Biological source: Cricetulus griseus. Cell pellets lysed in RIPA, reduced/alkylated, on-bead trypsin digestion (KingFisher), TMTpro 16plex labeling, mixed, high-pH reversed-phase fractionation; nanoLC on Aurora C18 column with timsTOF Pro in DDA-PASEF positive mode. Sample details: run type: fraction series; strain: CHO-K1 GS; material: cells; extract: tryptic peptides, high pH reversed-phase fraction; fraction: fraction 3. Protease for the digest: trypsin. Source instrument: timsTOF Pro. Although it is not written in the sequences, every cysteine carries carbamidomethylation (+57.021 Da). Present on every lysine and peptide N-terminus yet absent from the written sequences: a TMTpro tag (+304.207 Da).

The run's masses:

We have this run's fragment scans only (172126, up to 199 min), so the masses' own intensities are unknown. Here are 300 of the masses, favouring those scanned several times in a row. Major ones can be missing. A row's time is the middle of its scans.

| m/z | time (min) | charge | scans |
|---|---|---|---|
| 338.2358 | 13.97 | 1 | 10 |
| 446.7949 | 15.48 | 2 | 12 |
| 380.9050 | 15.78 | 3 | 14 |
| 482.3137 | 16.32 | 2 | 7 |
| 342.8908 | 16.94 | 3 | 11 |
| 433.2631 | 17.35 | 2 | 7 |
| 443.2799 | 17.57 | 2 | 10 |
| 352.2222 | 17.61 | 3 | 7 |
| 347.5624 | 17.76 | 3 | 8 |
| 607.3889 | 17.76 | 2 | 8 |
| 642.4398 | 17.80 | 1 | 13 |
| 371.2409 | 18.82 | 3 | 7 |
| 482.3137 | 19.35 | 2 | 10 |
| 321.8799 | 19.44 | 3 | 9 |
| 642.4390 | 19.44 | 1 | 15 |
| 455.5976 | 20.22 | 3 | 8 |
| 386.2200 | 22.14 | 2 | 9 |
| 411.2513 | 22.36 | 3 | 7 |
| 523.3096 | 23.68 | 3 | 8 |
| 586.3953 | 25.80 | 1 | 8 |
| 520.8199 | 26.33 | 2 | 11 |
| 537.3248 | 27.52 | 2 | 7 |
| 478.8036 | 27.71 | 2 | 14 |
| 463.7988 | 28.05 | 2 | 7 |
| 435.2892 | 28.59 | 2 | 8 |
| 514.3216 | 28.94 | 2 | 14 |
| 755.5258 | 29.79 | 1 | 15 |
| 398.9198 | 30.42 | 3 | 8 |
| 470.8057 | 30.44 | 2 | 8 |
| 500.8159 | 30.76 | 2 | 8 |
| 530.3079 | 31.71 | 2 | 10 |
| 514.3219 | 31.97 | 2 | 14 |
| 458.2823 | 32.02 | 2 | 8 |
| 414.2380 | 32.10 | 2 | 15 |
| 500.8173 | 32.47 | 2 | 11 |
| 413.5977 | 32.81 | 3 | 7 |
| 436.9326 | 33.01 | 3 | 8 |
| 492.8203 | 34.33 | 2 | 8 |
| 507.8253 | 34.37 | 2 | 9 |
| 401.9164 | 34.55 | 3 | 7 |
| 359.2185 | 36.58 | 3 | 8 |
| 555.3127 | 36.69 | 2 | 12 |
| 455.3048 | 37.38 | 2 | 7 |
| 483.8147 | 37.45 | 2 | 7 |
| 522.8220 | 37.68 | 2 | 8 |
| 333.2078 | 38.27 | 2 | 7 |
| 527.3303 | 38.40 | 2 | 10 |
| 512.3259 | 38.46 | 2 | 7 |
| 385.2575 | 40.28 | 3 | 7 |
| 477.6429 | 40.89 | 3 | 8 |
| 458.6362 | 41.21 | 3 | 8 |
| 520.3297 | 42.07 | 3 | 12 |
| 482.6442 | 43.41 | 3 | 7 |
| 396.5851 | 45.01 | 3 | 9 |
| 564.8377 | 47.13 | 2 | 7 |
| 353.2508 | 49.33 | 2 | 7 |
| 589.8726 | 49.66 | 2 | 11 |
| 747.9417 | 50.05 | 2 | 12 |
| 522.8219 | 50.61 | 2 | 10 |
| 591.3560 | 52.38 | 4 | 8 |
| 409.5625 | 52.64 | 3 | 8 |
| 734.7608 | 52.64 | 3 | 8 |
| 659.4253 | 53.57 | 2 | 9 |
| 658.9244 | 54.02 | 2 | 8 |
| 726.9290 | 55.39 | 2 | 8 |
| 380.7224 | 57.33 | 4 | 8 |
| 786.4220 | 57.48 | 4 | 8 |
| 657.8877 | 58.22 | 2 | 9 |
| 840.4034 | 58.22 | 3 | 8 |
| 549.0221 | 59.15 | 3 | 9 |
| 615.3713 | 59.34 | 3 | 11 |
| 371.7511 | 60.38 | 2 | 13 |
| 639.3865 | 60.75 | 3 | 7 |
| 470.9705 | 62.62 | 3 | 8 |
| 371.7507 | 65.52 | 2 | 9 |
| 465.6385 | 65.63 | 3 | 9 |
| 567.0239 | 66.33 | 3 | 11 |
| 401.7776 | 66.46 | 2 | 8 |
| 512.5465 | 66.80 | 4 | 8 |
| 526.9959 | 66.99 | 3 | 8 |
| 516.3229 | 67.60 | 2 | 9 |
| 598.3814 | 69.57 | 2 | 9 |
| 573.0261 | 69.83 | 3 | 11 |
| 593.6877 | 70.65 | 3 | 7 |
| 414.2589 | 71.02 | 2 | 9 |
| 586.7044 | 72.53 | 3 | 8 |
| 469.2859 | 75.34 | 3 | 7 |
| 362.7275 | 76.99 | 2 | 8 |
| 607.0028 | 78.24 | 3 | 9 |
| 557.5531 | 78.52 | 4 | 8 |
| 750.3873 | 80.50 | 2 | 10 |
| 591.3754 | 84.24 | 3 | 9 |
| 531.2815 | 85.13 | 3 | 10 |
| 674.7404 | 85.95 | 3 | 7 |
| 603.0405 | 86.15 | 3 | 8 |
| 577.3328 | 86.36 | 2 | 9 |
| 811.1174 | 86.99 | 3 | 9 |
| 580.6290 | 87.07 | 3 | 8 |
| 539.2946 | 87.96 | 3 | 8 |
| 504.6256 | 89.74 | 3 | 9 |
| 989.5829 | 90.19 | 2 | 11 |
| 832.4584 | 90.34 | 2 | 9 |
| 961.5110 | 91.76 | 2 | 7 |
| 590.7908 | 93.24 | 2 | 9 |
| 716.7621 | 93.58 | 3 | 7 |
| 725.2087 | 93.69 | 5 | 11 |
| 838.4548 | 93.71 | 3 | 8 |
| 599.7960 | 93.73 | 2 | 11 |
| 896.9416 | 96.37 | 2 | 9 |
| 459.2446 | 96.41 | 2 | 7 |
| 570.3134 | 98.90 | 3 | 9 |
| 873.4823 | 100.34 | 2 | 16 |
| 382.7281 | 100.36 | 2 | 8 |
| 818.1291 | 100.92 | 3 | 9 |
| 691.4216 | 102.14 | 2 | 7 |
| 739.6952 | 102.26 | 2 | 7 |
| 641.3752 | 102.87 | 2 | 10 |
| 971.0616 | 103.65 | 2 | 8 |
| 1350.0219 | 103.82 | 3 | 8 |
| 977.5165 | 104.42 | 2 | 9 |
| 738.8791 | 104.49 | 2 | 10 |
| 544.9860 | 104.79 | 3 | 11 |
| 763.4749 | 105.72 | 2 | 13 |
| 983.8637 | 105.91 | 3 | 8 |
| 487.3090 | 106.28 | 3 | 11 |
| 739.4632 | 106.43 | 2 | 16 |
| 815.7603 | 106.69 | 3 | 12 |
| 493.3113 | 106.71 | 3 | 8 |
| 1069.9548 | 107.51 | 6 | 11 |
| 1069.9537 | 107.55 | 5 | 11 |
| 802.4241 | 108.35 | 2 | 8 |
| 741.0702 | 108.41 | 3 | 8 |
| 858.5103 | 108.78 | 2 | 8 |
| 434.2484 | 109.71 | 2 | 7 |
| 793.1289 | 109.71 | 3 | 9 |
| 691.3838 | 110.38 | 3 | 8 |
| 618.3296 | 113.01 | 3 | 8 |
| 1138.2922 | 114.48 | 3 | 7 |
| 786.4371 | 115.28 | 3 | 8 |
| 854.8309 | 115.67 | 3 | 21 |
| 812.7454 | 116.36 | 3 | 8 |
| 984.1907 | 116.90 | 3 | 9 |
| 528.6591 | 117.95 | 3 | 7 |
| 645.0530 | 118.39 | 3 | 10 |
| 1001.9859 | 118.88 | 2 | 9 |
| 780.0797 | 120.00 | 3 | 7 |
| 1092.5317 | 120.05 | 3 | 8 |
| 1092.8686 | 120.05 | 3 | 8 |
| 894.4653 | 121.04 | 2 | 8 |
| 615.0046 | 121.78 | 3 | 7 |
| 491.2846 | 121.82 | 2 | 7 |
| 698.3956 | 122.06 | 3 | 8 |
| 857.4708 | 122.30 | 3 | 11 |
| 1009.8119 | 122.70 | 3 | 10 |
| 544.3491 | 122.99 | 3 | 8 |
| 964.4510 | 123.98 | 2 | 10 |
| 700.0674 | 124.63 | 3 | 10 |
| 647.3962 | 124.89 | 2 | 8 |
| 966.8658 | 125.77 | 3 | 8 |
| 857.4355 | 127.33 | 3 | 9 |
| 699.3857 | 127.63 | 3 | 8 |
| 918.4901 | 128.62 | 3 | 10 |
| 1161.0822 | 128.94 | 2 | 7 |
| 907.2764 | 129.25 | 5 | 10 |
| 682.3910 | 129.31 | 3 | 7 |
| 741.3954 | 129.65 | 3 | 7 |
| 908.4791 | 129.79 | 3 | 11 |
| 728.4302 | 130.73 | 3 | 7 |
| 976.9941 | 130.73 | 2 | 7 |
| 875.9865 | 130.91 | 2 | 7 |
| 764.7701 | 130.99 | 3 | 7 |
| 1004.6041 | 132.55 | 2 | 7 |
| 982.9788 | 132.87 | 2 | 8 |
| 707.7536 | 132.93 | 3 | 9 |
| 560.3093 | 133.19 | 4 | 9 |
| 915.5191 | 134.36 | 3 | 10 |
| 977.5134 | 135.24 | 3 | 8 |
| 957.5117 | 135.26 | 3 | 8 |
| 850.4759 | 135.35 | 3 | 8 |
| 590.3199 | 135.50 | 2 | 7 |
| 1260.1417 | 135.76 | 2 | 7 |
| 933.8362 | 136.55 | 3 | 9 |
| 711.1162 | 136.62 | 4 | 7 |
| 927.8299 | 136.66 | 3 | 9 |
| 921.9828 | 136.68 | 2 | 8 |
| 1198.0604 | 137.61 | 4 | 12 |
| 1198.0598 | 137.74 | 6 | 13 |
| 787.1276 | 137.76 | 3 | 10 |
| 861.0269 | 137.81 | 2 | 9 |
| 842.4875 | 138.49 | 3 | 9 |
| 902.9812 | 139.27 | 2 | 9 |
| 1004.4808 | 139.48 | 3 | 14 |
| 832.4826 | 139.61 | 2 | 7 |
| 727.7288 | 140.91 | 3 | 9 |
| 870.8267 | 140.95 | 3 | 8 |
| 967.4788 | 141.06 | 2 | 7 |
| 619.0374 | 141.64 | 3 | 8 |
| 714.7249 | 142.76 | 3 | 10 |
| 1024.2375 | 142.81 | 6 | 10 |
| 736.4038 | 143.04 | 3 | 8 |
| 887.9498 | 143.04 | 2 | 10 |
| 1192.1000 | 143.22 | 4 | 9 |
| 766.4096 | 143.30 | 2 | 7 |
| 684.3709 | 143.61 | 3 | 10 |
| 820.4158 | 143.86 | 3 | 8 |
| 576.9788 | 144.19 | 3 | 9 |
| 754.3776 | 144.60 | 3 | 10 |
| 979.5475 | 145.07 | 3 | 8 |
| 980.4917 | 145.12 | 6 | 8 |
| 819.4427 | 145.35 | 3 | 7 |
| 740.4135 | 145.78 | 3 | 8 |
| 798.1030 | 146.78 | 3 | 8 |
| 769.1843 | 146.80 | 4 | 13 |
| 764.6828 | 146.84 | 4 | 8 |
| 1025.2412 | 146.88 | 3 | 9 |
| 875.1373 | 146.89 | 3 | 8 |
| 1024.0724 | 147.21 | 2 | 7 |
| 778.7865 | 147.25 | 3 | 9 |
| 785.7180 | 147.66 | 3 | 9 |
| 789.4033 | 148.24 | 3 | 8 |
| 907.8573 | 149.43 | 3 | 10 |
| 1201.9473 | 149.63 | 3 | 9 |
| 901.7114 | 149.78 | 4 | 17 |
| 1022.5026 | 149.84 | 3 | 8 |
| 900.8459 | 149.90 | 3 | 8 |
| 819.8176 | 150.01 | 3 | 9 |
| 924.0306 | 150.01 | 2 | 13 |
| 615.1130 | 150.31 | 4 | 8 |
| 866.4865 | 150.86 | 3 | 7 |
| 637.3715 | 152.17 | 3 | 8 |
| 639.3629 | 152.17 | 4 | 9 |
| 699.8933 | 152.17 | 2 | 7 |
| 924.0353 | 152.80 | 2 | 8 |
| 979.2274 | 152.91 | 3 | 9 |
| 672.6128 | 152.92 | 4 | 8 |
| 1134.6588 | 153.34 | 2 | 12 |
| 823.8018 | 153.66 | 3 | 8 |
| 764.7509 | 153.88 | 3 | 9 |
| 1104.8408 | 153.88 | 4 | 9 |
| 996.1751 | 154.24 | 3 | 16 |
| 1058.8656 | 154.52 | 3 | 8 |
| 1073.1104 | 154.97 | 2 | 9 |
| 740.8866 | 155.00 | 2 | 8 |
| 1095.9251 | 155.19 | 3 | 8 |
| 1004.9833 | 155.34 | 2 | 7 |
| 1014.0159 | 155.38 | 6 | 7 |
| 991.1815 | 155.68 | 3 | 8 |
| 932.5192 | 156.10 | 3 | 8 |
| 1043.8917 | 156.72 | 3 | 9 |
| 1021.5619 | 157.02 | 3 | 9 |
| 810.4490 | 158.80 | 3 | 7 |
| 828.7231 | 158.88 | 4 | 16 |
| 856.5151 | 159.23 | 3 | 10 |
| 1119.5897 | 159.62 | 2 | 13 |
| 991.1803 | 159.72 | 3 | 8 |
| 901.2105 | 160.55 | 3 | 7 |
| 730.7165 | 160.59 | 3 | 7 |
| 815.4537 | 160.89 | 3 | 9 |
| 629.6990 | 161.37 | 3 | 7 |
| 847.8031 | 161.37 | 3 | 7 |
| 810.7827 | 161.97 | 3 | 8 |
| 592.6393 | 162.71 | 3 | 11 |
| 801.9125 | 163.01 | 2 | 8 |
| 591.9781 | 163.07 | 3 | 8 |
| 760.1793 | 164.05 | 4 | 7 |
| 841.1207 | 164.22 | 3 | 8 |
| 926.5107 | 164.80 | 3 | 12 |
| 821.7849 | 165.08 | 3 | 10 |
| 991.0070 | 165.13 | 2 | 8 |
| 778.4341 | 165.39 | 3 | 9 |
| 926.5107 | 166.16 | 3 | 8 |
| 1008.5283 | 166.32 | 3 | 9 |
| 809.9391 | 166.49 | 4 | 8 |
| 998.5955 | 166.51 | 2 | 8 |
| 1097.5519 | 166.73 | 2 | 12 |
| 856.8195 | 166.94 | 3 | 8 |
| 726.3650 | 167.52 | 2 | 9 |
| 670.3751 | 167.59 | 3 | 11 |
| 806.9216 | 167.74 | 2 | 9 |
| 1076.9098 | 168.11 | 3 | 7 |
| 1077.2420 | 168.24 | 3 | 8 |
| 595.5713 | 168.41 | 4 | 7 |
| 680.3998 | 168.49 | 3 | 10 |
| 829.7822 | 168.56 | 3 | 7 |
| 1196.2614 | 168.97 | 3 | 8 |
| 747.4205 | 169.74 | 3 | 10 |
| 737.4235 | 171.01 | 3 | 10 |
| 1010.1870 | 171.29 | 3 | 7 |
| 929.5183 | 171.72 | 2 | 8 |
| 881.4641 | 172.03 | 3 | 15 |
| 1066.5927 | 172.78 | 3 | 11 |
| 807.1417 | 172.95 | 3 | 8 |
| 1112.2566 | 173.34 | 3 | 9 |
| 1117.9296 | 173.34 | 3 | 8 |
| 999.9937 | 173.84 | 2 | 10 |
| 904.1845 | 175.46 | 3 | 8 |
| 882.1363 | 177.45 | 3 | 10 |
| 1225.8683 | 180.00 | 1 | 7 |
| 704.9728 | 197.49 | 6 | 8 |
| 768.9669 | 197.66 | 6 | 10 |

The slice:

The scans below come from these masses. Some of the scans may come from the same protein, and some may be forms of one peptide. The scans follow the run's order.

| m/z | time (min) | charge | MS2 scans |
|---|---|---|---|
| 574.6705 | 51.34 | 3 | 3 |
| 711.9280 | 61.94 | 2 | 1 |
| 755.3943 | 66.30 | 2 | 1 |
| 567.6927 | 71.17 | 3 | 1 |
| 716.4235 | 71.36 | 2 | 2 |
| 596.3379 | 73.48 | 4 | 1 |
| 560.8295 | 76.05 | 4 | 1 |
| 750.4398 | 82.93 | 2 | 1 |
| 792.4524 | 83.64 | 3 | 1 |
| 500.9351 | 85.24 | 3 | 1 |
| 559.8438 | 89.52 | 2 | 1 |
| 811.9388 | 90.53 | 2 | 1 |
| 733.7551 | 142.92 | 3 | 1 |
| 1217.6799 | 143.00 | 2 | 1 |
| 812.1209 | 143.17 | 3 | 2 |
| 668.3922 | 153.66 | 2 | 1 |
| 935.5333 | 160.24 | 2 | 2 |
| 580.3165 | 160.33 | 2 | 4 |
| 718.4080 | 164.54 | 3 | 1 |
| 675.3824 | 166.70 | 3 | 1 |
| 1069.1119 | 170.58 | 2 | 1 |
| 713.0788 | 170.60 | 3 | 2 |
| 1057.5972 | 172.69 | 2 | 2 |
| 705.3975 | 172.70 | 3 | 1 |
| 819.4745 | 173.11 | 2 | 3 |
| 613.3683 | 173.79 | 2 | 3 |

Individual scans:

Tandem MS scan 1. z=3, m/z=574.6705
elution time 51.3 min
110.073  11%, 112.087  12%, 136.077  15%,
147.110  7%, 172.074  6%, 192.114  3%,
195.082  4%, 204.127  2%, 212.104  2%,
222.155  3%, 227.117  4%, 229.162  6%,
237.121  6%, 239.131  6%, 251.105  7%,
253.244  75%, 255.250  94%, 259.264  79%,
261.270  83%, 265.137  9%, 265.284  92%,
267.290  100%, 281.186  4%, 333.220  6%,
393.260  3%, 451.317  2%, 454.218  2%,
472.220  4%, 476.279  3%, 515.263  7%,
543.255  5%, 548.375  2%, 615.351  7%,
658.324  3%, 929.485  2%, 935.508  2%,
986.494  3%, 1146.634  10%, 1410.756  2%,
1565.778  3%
Peptide: GNRPPYGGAPK (strong, 90%)
Protein: Lupus La protein homolog (Ssb, G3GU92)
Fragment ions: Imm-R-NH3 = 112.087, Imm-Y = 136.077, y1 = 451.317, b2 = 476.279, y2 = 548.375, b3-NH3 = 615.351

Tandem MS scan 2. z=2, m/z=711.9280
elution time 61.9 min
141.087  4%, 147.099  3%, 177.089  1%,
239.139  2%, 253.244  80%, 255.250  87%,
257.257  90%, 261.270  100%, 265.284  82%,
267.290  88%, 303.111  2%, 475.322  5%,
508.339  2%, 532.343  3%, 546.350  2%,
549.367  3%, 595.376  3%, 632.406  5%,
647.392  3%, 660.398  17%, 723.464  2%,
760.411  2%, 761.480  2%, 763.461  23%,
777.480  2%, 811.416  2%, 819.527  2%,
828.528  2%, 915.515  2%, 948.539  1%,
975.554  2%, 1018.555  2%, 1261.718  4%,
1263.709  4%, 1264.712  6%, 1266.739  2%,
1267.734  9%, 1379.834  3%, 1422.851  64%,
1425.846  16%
Peptide: GLGQPASGK (strong, 90%)
Protein: 2-(3-amino-3-carboxypropyl)histidine synthase subunit 1 (DPH1, A0A8C2MDK8)
Fragment ions: b2 = 475.322, y2 = 508.339, b3 = 532.343, y3 = 595.376, a4 = 632.406, b4 = 660.398, y5 = 763.461, b7 = 915.515, y7 = 948.539, parent = 1422.851

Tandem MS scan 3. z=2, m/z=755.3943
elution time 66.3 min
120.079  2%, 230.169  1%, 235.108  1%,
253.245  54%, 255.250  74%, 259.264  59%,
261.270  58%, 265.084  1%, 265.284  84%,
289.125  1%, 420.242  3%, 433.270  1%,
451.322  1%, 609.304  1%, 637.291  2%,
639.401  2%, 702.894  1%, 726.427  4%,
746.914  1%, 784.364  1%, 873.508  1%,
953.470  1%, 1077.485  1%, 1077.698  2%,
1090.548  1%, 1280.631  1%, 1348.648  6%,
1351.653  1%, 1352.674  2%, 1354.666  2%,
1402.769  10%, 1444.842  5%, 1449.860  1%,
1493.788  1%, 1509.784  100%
Peptide: DGCFSTSK (moderate, 80%)
Protein: Alpha-galactosidase (Naga, G3I0F7), if the peptide is right
Fragment ions: Imm-F = 120.079, b1 = 420.242, y1 = 451.322, a3 = 609.304, b3 = 637.291, y3 = 639.401, y4 = 726.427, b4 = 784.364, y5 = 873.508, y7 = 1090.548, parent = 1509.784

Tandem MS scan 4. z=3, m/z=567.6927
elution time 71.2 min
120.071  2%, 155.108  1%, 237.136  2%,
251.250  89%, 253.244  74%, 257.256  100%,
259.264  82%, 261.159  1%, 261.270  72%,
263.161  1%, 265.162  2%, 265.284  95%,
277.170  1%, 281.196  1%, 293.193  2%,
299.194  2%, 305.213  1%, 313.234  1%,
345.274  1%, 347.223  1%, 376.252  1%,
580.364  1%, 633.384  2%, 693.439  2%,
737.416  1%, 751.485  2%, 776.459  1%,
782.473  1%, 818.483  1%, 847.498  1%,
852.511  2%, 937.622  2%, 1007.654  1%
Peptide: AKEALEK (strong, 85%)
Protein: Lupus La protein homolog (Ssb, G3GU92)
Fragment ions: intact tag = 305.213, y3^2 = 347.223, b1 = 376.252, y2 = 580.364, y3 = 693.439

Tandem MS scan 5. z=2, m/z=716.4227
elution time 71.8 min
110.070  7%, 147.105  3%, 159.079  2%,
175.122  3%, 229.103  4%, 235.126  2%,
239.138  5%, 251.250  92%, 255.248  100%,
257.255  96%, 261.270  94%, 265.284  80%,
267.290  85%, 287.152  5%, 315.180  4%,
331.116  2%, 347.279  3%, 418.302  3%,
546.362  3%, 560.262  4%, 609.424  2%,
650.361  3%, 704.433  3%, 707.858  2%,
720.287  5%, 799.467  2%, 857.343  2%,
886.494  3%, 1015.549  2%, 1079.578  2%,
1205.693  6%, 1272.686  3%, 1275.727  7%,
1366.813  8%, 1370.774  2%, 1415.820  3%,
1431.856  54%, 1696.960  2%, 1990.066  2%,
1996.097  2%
Peptide: IQSAYNK (weak, 60%)
Protein: Inhibitor of growth protein (I79_005324, G3H4W1), if the peptide is right
Fragment ions: b1 = 418.302, b2 = 546.362, b4 = 704.433, y4 = 799.467, parent = 1431.856

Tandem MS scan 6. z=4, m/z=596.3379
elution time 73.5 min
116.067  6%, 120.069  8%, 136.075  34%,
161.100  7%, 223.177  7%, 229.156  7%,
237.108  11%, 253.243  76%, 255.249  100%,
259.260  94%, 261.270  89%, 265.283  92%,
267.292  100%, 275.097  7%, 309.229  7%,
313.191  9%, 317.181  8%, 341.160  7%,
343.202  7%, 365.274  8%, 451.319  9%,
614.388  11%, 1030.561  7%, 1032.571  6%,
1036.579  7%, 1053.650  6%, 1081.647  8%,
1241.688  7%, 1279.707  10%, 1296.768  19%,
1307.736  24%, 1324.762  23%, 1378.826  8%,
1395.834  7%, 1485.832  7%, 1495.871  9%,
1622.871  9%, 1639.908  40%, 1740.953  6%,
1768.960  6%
Peptide: RSPSRPLPEVTDEYK (very weak, 35%)
Protein: Lupus La protein homolog (Ssb, G3GU92), if the peptide is right
Fragment ions: Imm-Y = 136.075, y1 = 451.319, y2 = 614.388, b7-NH3 = 1081.647, a9 = 1296.768, b9-NH3 = 1307.736, b9 = 1324.762, b12-NH3 = 1622.871, b12 = 1639.908, a13 = 1740.953, b13 = 1768.960

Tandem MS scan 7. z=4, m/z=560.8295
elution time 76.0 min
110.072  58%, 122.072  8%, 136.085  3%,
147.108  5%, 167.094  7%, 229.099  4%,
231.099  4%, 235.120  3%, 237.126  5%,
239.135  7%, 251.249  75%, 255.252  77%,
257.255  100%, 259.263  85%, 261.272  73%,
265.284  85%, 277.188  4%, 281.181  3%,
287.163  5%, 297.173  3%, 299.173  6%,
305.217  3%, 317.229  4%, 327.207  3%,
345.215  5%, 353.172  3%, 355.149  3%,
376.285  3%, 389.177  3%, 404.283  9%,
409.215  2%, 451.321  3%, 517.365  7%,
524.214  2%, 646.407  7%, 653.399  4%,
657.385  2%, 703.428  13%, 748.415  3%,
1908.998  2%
Peptide: VLEGHAEKDAMK (very strong, 99%)
Protein: Lupus La protein homolog (Ssb, G3GU92)
Fragment ions: Imm-H = 110.072, intact tag = 305.217, y3^2 = 327.207, a1 = 376.285, b1 = 404.283, y1 = 451.321, b2 = 517.365, b3 = 646.407, y3 = 653.399, b4 = 703.428

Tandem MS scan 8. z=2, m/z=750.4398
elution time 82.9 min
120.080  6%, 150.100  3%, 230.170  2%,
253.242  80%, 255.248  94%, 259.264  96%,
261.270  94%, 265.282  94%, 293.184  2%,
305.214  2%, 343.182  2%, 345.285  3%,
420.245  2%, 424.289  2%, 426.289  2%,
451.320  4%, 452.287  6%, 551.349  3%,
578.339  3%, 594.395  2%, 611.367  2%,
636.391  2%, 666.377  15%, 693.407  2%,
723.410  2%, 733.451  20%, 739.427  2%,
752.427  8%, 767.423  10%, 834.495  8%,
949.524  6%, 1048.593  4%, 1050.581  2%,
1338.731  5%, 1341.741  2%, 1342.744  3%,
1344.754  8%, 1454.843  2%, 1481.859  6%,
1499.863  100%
Peptide: FVDTPGQK (strong, 90%)
Protein: Lupus La protein homolog (Ssb, G3GU92)
Fragment ions: Imm-F = 120.080, intact tag = 305.214, a1 = 424.289, y1 = 451.320, b2 = 551.349, b3 = 666.377, y4 = 733.451, a4 = 739.427, b4 = 767.423, y5 = 834.495, y6 = 949.524, y7 = 1048.593, parent = 1499.863

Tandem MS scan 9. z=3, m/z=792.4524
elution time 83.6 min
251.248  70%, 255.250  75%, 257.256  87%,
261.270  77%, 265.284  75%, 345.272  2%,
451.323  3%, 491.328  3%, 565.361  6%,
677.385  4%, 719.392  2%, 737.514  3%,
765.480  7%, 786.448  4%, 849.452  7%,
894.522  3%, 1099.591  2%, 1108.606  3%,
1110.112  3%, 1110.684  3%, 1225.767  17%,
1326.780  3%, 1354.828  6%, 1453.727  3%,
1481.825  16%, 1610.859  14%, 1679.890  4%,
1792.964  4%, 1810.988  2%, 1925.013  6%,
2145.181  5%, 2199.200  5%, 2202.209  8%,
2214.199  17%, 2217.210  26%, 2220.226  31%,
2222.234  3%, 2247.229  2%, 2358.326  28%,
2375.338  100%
Peptide: KIMEDQQESLNK (strong, 90%)
Protein: Lupus La protein homolog (Ssb, G3GU92)
Fragment ions: y1 = 451.323, b3^2 = 491.328, y2 = 565.361, b6^2 = 677.385, b1 = 737.514, y4 = 765.480, parent-H2O^3 = 786.448, b9^2 = 849.452, y5 = 894.522, b4 = 1110.684, b7 = 1481.825, b8 = 1610.859, b9-H2O = 1679.890, b10-H2O = 1792.964, b10 = 1810.988, b11 = 1925.013, parent = 2375.338

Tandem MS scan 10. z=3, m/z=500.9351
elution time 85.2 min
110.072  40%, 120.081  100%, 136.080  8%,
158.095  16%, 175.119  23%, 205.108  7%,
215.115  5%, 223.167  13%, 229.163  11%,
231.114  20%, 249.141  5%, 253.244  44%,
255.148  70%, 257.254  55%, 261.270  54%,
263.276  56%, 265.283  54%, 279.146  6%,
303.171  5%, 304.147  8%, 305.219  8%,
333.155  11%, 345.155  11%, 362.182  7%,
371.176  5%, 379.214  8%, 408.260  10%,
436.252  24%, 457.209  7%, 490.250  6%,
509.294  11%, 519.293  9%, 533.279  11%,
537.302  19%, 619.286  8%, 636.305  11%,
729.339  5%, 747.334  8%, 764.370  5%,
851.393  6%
Peptide: MTISQQEFGR (strong, 90%)
Protein: 26S proteasome non-ATPase regulatory subunit 4 (H671_1g1430, A0A2Z6LPQ5)
Fragment ions: Imm-F = 120.081, y1-NH3 = 158.095, y1 = 175.119, y2-NH3 = 215.115, y3-NH3 = 362.182, y3 = 379.214, a1 = 408.260, b1 = 436.252, y4-H2O = 490.250, b2-H2O = 519.293, y9^2 = 533.279, b2 = 537.302, y5-NH3 = 619.286, y5 = 636.305, y6-NH3 = 747.334, y6 = 764.370, y7 = 851.393

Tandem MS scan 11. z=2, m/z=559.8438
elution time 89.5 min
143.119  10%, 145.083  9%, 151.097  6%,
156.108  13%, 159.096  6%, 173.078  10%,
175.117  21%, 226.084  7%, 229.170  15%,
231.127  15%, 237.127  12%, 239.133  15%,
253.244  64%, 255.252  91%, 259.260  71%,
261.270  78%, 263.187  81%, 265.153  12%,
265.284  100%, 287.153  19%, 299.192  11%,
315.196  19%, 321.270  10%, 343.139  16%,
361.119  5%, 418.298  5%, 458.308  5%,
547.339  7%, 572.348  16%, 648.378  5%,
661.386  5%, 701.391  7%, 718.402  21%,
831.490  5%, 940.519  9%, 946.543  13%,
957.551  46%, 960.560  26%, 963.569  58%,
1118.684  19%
Peptide: LENGLLR (strong, 85%)
Protein: Alpha-galactosidase (Naga, G3I0F7)
Fragment ions: y1 = 175.117, b1 = 418.298, y4 = 458.308, b2 = 547.339, y5 = 572.348, b3 = 661.386, y6 = 701.391, b4 = 718.402, b5 = 831.490, parent = 1118.684

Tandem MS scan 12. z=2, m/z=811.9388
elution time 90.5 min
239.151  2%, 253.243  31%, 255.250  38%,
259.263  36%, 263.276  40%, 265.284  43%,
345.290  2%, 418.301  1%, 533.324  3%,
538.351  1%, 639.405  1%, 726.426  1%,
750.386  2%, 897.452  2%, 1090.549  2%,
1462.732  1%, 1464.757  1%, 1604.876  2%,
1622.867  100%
Peptide: LDGCFSTSK (strong, 90%)
Protein: Alpha-galactosidase (Naga, G3I0F7)
Fragment ions: b1 = 418.301, b2 = 533.324, y2 = 538.351, y3 = 639.405, y4 = 726.426, b4 = 750.386, b5 = 897.452, y7 = 1090.549, parent = 1622.867

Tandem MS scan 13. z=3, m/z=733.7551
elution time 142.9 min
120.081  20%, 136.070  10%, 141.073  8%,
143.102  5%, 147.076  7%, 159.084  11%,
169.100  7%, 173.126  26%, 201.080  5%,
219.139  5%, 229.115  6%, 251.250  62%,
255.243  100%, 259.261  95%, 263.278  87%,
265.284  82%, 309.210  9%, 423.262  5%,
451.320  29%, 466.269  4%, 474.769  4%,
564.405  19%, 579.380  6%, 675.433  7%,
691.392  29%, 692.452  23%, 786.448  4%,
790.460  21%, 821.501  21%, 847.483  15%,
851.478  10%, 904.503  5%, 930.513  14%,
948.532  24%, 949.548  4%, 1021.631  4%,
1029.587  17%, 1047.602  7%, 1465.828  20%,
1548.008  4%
Peptide: TIGDVGTVMSLEQIK (very strong, 99%)
Protein: WD repeat-containing protein 19 (LOC100758043, A0A8C2QP92)
Fragment ions: y1 = 451.320, y2 = 564.405, y3-NH3 = 675.433, b4 = 691.392, y3 = 692.452, b5 = 790.460, y4 = 821.501, b6 = 847.483, b7-H2O = 930.513, b7 = 948.532, y6 = 1021.631, b8-H2O = 1029.587, b8 = 1047.602

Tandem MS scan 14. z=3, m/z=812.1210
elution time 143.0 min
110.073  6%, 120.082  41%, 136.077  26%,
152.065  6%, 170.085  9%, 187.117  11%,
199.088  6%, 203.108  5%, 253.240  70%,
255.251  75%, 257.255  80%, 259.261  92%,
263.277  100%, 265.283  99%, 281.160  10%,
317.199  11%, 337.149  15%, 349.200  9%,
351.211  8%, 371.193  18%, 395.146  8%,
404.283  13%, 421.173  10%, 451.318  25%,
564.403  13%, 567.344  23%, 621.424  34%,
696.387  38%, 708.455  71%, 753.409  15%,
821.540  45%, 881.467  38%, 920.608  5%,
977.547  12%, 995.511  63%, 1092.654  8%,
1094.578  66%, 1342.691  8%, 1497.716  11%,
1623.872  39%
Peptide: VYEGQNVFTGDVISGLK (very strong, 99%)
Protein: Alpha-galactosidase (Naga, G3I0F7)
Fragment ions: Imm-F = 120.082, Imm-Y = 136.077, b1 = 404.283, int. FTGD = 421.173, y1 = 451.318, y2 = 564.403, b2 = 567.344, y3 = 621.424, b3 = 696.387, y4 = 708.455, b4 = 753.409, y5 = 821.540, b5 = 881.467, y6 = 920.608, b6 = 995.511, y8 = 1092.654, b7 = 1094.578, b9 = 1342.691, b11-NH3 = 1497.716

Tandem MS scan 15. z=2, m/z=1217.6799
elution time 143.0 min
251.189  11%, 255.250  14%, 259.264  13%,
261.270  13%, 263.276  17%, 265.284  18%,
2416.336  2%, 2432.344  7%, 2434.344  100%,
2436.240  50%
Peptide: VYEGQNVFTGDVISGLK (weak, 60%)
Protein: Alpha-galactosidase (Naga, G3I0F7), if the peptide is right
Fragment ions: parent = 2434.344

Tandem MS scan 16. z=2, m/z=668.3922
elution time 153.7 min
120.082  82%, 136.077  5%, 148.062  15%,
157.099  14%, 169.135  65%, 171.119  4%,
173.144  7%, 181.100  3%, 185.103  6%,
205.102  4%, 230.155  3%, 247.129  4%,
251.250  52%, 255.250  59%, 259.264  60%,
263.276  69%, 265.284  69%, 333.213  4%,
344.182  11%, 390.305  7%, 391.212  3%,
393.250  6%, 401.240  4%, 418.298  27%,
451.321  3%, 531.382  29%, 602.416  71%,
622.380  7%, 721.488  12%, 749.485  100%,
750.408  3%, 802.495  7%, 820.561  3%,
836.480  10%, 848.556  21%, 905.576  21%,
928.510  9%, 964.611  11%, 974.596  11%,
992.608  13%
Peptide: IIAFVGSPVE (very strong, 99%)
Protein: 26S proteasome non-ATPase regulatory subunit 4 (H671_1g1430, A0A2Z6LPQ5)
Fragment ions: Imm-F = 120.082, y1 = 148.062, y2 = 247.129, y3 = 344.182, a1 = 390.305, b1 = 418.298, b2 = 531.382, b3 = 602.416, a4 = 721.488, b4 = 749.485, a5 = 820.561, b5 = 848.556, b6 = 905.576, a7 = 964.611, b7-H2O = 974.596, b7 = 992.608

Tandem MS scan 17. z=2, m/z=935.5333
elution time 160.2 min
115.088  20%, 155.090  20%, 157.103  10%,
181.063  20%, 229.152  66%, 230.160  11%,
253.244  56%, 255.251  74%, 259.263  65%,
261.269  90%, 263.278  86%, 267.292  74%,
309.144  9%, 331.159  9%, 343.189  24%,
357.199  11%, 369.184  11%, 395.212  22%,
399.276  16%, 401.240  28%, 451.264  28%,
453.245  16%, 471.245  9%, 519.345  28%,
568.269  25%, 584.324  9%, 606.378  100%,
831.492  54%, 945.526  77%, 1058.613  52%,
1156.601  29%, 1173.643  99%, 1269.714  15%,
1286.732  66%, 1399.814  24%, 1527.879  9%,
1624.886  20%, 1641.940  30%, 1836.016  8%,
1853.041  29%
Peptide: TISPQNIDILQNPL (very strong, 99%)
Protein: Alpha-galactosidase (Naga, G3I0F7)
Fragment ions: y2 = 229.152, y4-H2O = 453.245, b2 = 519.345, int. PQNID = 568.269, b3 = 606.378, b5 = 831.492, b6 = 945.526, b7 = 1058.613, b8-NH3 = 1156.601, b8 = 1173.643, b9-NH3 = 1269.714, b9 = 1286.732, b10 = 1399.814, b11 = 1527.879, b12-NH3 = 1624.886, b12 = 1641.940

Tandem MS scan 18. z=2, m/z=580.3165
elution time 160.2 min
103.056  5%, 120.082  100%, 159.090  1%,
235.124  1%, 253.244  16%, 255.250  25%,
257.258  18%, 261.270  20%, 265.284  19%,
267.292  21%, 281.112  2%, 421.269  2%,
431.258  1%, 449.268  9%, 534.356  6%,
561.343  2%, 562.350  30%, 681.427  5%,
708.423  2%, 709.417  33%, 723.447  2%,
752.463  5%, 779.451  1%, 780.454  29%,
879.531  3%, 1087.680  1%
Peptide: GSIFAVFD (very strong, 98%)
Protein: Lupus La protein homolog (Ssb, G3GU92)
Fragment ions: Imm-F = 120.082, y2 = 281.112, a2 = 421.269, b2-H2O = 431.258, b2 = 449.268, a3 = 534.356, b3 = 562.350, a4 = 681.427, b4 = 709.417, a5 = 752.463, b5 = 780.454, b6 = 879.531

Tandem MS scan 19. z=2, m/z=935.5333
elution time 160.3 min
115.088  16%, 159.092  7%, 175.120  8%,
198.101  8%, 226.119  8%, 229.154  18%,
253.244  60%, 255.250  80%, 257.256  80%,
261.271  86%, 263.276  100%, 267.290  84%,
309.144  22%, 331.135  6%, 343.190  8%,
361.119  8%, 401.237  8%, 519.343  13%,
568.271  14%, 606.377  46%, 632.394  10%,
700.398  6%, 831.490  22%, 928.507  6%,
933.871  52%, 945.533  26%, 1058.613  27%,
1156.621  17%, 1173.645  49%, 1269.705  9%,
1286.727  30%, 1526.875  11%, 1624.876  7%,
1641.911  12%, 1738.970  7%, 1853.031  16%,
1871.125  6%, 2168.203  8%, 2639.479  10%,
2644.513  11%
The same precursor as scan 17 and at about the same time. The peaks in common include scan 17's b3, b5, b6, b7, b8, b9, b12 and y2.
Peptide: TISPQNIDILQNPL (very strong, 99%)
Protein: Alpha-galactosidase (Naga, G3I0F7)
Fragment ions: y2 = 229.154, b2 = 519.343, int. PQNID = 568.271, b3 = 606.377, b5 = 831.490, b6-NH3 = 928.507, b6 = 945.533, b7 = 1058.613, b8-NH3 = 1156.621, b8 = 1173.645, b9-NH3 = 1269.705, b9 = 1286.727, b12-NH3 = 1624.876, b12 = 1641.911, b13 = 1738.970

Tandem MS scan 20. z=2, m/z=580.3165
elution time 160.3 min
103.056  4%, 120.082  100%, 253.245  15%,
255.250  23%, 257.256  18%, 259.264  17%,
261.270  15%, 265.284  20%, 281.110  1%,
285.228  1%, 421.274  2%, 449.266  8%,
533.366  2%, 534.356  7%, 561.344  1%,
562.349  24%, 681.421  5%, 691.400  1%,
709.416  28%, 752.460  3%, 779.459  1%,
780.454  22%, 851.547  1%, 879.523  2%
The same precursor as scan 18 and at about the same time. The peaks in common include that scan's b2, b3, b4, b5, b6 and y2.
Peptide: GSIFAVFD (very strong, 98%)
Protein: Lupus La protein homolog (Ssb, G3GU92)
Fragment ions: Imm-F = 120.082, y2 = 281.110, a2 = 421.274, b2 = 449.266, a3 = 534.356, b3 = 562.349, a4 = 681.421, b4-H2O = 691.400, b4 = 709.416, a5 = 752.460, b5 = 780.454, b6 = 879.523

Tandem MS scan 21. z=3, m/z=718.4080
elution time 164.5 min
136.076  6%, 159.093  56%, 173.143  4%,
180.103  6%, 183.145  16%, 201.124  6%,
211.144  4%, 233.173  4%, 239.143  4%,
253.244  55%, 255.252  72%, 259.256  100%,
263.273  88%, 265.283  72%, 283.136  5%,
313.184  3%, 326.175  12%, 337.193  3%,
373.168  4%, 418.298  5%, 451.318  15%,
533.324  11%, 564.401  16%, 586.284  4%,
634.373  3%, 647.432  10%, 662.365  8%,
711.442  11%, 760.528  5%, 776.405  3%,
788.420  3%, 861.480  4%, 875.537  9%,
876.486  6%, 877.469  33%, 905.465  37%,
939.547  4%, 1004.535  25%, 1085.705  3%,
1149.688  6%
Peptide: LDEGWVPLDIM[+15.9949]IK (very strong, 99%)
Protein: Lupus La protein homolog (Ssb, G3GU92)
Fragment ions: Imm-W = 159.093, b1 = 418.298, y1 = 451.318, b2 = 533.324, y2 = 564.401, a3 = 634.373, b3 = 662.365, y3 = 711.442, y4-CH4SO = 760.528, a5 = 877.469, b5 = 905.465, y5 = 939.547, b6 = 1004.535, y7 = 1149.688

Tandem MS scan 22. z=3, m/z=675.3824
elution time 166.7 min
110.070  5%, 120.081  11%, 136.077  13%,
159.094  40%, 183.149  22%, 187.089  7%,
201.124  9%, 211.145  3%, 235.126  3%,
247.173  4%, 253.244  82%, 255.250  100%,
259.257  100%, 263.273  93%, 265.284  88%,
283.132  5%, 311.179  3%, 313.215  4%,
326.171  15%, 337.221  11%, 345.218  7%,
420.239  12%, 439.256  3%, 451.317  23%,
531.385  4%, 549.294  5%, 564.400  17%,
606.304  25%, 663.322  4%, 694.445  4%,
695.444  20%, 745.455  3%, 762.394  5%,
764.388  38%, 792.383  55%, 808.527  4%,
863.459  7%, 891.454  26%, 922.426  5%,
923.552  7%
Peptide: DEGWVPLDIMIK (very strong, 99%)
Protein: Lupus La protein homolog (Ssb, G3GU92)
Fragment ions: Imm-W = 159.094, int. PLD = 326.171, b1 = 420.239, int. PLDI = 439.256, y1 = 451.317, y2 = 564.400, b3 = 606.304, y3 = 695.444, a4 = 764.388, b4 = 792.383, y4 = 808.527, a5 = 863.459, b5 = 891.454, y5 = 923.552

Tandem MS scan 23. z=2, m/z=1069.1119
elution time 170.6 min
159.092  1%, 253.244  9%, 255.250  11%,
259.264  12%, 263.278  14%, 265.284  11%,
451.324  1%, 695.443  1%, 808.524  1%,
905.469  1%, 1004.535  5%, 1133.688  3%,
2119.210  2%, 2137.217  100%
Compared with scan 21, the neutral mass is about 15.99 Da lighter. The peaks in common include that scan's b5, b6 and y1. Moved by the same mass: that scan's y3 to 695.443, y7 to 1133.688.
Peptide: LDEGWVPLDIMIK (strong, 90%)
Protein: Lupus La protein homolog (Ssb, G3GU92)
Fragment ions: Imm-W = 159.092, y1 = 451.324, y3 = 695.443, y4 = 808.524, b5 = 905.469, b6 = 1004.535, y7 = 1133.688, parent = 2137.217

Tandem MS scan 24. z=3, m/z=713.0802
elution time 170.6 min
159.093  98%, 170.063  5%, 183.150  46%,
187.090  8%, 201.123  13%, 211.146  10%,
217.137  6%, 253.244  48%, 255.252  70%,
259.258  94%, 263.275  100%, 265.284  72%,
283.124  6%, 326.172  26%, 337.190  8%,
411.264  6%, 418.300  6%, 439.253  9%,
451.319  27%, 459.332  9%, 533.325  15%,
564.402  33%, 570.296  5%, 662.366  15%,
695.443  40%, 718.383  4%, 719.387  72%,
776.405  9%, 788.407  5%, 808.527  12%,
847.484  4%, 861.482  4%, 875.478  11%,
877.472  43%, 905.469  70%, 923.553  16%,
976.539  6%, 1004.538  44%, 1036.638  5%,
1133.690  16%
Same neutral mass as scan 23, at another charge and at about the same time. Recurring here: scan 23's b5, b6, y1, y3, y4 and y7.
Peptide: LDEGWVPLDIMIK (very strong, 99%)
Protein: Lupus La protein homolog (Ssb, G3GU92)
Fragment ions: Imm-W = 159.093, int. PLD = 326.172, b1 = 418.300, int. PLDI = 439.253, y1 = 451.319, b2 = 533.325, y2 = 564.402, int. PLDIM = 570.296, b3 = 662.366, y3 = 695.443, b4 = 719.387, y4 = 808.527, a5 = 877.472, b5 = 905.469, y5 = 923.553, a6 = 976.539, b6 = 1004.538, y6 = 1036.638, y7 = 1133.690

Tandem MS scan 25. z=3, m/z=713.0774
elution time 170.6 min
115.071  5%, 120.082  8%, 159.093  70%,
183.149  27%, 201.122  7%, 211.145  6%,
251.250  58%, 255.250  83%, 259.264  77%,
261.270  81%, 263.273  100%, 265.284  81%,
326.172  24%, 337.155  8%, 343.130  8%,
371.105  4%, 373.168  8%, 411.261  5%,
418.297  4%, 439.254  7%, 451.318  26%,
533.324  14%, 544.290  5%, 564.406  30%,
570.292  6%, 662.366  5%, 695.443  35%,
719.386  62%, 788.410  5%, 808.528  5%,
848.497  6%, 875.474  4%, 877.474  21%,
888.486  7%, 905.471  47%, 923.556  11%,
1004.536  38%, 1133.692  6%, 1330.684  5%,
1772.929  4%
The same neutral mass as scan 23, in a different charge state and at about the same time. Recurring here: that scan's b5, b6, y1, y3, y4 and y7.
Peptide: LDEGWVPLDIMIK (very strong, 99%)
Protein: Lupus La protein homolog (Ssb, G3GU92)
Fragment ions: Imm-W = 159.093, int. PLD = 326.172, b1 = 418.297, int. PLDI = 439.254, y1 = 451.318, b2 = 533.324, y2 = 564.406, int. PLDIM = 570.292, b3 = 662.366, y3 = 695.443, b4 = 719.386, y4 = 808.528, a5 = 877.474, b5 = 905.471, y5 = 923.556, b6 = 1004.536, y7 = 1133.692

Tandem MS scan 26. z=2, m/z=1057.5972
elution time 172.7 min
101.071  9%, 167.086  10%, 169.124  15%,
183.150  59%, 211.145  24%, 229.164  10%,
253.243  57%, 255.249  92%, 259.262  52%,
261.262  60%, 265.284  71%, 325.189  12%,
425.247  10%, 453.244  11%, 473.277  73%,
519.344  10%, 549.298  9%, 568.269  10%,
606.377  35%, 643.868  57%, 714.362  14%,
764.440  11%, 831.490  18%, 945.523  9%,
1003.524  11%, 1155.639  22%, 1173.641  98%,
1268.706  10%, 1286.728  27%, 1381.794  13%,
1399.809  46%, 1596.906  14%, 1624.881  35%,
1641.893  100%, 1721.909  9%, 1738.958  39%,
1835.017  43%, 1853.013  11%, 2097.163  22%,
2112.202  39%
Against scan 17, the neutral mass is about 244.13 Da heavier. Shared peaks include that scan's b2, b3, b5, b6, b8, b9 and b10. Shifted by that mass: that scan's y2 to 473.277 (y4 here).
Peptide: TISPQNIDILQNPLMI (very strong, 99%)
Protein: Alpha-galactosidase (Naga, G3I0F7)
Fragment ions: Imm-Q = 101.071, int. PL-CO = 183.150, int. PL = 211.145, int. PQNI = 453.244, y4 = 473.277, b2 = 519.344, int. PQNID = 568.269, b3 = 606.377, b5 = 831.490, b6 = 945.523, b8-H2O = 1155.639, b8 = 1173.641, b9-H2O = 1268.706, b9 = 1286.728, b10-H2O = 1381.794, b10 = 1399.809, b12-NH3 = 1624.881, b12 = 1641.893, b13 = 1738.958, b14-NH3 = 1835.017

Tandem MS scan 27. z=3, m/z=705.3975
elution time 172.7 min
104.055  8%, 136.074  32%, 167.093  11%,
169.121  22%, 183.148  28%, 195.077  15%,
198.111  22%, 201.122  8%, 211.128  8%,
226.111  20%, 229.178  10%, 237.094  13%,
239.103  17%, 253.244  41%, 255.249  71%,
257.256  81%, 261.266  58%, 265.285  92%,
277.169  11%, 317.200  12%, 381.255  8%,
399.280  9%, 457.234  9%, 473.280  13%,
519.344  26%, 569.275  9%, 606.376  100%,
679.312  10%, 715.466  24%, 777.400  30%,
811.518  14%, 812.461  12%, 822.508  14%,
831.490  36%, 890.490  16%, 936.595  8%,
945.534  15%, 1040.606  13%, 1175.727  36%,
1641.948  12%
The same neutral mass as scan 26, in a different charge state and at about the same time. The peaks in common include that scan's b2, b3, b5, b6 and y4.
Peptide: TISPQNIDILQNPLMI (moderate, 80%)
Protein: Alpha-galactosidase (Naga, G3I0F7), if the peptide is right
Fragment ions: Imm-M = 104.055, y4 = 473.280, b2 = 519.344, b3 = 606.376, b5 = 831.490, b6 = 945.534, b7-H2O = 1040.606

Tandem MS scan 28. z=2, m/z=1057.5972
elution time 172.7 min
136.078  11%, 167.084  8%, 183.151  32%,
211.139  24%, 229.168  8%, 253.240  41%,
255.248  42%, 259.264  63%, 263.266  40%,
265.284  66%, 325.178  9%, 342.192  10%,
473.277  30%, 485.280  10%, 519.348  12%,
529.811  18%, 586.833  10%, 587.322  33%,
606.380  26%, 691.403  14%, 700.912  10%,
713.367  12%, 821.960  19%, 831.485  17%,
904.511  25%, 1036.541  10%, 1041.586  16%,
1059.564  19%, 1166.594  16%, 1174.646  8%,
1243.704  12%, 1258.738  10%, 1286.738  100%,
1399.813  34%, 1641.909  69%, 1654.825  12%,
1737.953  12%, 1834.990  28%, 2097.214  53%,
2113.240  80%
The same precursor as scan 26 and at about the same time. Shared peaks include that scan's b2, b3, b5, b9, b10, b12 and y4.
Peptide: TISPQNIDILQNPLMI (strong, 90%)
Protein: Alpha-galactosidase (Naga, G3I0F7)
Fragment ions: y4 = 473.277, b2 = 519.348, y5 = 587.322, b3 = 606.380, b5 = 831.485, b7-NH3 = 1041.586, a9 = 1258.738, b9 = 1286.738, b10 = 1399.813, b12 = 1641.909, b14-NH3 = 1834.990

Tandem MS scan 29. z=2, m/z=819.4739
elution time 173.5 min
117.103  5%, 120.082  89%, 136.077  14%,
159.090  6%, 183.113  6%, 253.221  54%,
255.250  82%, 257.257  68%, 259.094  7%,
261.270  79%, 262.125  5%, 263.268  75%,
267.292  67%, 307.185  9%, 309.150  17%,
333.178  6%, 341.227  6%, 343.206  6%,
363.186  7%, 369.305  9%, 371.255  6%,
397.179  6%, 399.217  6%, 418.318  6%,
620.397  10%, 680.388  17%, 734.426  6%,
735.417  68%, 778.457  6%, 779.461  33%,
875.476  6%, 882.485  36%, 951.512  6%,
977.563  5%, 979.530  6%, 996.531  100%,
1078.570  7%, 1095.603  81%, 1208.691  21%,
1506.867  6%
Peptide: LTTDFNVIVQAL (very strong, 99%)
Protein: Lupus La protein homolog (Ssb, G3GU92)
Fragment ions: Imm-F = 120.082, b3 = 620.397, b4 = 735.417, b5 = 882.485, b6 = 996.531, b7-NH3 = 1078.570, b7 = 1095.603, b8 = 1208.691, b11 = 1506.867

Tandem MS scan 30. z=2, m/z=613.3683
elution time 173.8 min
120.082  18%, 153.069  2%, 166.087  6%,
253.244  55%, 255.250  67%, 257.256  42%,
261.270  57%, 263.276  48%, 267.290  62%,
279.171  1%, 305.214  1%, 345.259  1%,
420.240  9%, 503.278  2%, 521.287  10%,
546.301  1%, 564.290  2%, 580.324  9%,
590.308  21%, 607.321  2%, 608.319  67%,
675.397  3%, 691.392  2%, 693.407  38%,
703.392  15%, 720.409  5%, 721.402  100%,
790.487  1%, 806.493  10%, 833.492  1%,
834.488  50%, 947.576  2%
Peptide: DTSLLILF (very strong, 99%)
Protein: Lupus La protein homolog (Ssb, G3GU92)
Fragment ions: Imm-F = 120.082, y1 = 166.087, y2 = 279.171, intact tag = 305.214, b1 = 420.240, b2-H2O = 503.278, b2 = 521.287, a3 = 580.324, b3-H2O = 590.308, b3 = 608.319, a4 = 693.407, b4-H2O = 703.392, b4 = 721.402, y7 = 806.493, b5 = 834.488, b6 = 947.576

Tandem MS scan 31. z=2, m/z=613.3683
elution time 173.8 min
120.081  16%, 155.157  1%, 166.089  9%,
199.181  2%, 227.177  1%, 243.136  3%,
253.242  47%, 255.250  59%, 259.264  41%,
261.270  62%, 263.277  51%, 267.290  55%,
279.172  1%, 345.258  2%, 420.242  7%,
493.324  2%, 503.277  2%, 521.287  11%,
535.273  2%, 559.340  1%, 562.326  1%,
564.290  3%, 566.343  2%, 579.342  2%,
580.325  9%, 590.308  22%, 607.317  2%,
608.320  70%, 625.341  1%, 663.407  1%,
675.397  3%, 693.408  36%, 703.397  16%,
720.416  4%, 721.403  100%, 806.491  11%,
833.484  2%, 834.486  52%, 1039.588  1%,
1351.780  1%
The same precursor as scan 30 and at about the same time. The peaks in common include scan 30's b1, b2, b3, b4, b5, y1, y2 and y7.
Peptide: DTSLLILF (very strong, 99%)
Protein: Lupus La protein homolog (Ssb, G3GU92)
Fragment ions: Imm-F = 120.081, y1 = 166.089, int. LL-CO = 199.181, int. LL = 227.177, y2 = 279.172, b1 = 420.242, b2-H2O = 503.277, b2 = 521.287, a3 = 580.325, b3-H2O = 590.308, b3 = 608.320, a4 = 693.408, b4-H2O = 703.397, b4 = 721.403, y7 = 806.491, b5 = 834.486

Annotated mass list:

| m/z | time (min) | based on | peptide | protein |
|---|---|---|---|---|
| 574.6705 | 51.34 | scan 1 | GNRPPYGGAPK | Ssb |
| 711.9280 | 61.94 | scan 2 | GLGQPASGK | DPH1 |
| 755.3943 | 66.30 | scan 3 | DGCFSTSK (uncertain) | Naga, if the peptide is right |
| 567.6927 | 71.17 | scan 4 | AKEALEK | Ssb |
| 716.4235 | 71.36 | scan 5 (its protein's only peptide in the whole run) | IQSAYNK (uncertain) | Inhibitor of growth protein (G3H4W1), if the peptide is right (rests on one peptide) |
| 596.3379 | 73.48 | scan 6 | RSPSRPLPEVTDEYK (only a guess) | Ssb, if the peptide is right |
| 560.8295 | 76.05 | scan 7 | VLEGHAEKDAMK | Ssb |
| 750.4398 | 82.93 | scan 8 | FVDTPGQK | Ssb |
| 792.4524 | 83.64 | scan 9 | KIMEDQQESLNK | Ssb |
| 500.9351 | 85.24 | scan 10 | MTISQQEFGR | 26S proteasome non-ATPase regulatory subunit 4 (A0A2Z6LPQ5) |
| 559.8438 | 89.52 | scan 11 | LENGLLR | Naga |
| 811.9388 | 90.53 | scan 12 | LDGCFSTSK | Naga |
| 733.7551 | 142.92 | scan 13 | TIGDVGTVMSLEQIK | WD repeat-containing protein 19 (A0A8C2QP92) |
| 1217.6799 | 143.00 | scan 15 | VYEGQNVFTGDVISGLK (uncertain) | Naga, if the peptide is right |
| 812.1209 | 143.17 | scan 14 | VYEGQNVFTGDVISGLK | Naga |
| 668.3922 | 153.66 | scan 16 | IIAFVGSPVE | 26S proteasome non-ATPase regulatory subunit 4 (A0A2Z6LPQ5) |
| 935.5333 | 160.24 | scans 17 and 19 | TISPQNIDILQNPL | Naga |
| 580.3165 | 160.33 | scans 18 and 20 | GSIFAVFD | Ssb |
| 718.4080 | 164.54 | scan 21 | LDEGWVPLDIM[+15.9949]IK | Ssb |
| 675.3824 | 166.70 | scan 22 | DEGWVPLDIMIK | Ssb |
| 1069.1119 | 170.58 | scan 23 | LDEGWVPLDIMIK | Ssb |
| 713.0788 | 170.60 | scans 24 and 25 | LDEGWVPLDIMIK | Ssb |
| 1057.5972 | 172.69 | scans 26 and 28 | TISPQNIDILQNPLMI | Naga |
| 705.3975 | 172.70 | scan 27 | TISPQNIDILQNPLMI (uncertain) | Naga, if the peptide is right |
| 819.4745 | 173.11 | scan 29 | LTTDFNVIVQAL | Ssb |
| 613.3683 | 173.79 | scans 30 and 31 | DTSLLILF | Ssb |

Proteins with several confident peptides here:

- Scans 1, 4, 7, 8, 9, 18, 20, 21, 22, 23, 24, 25, 29, 30 and 31: 10 peptides of Lupus La protein homolog (Ssb, G3GU92). These scans cover residues 42-54, 61-72, 152-159, 167-174, 177-184, 278-284, 304-327 and 346-356 of its 407 residues. Scan 6 may belong here too.
- Scans 10 and 16: 2 peptides of 26S proteasome non-ATPase regulatory subunit 4 (H671_1g1430, A0A2Z6LPQ5). These scans cover residues 683-692 and 840-849 of its 954 residues.
- Scans 11, 12, 14, 17, 19, 26 and 28: 5 peptides of Alpha-galactosidase (Naga, G3I0F7). These scans cover residues 18-24, 155-163, 288-303 and 365-381 of its 415 residues. Scans 3, 15 and 27 may belong here too.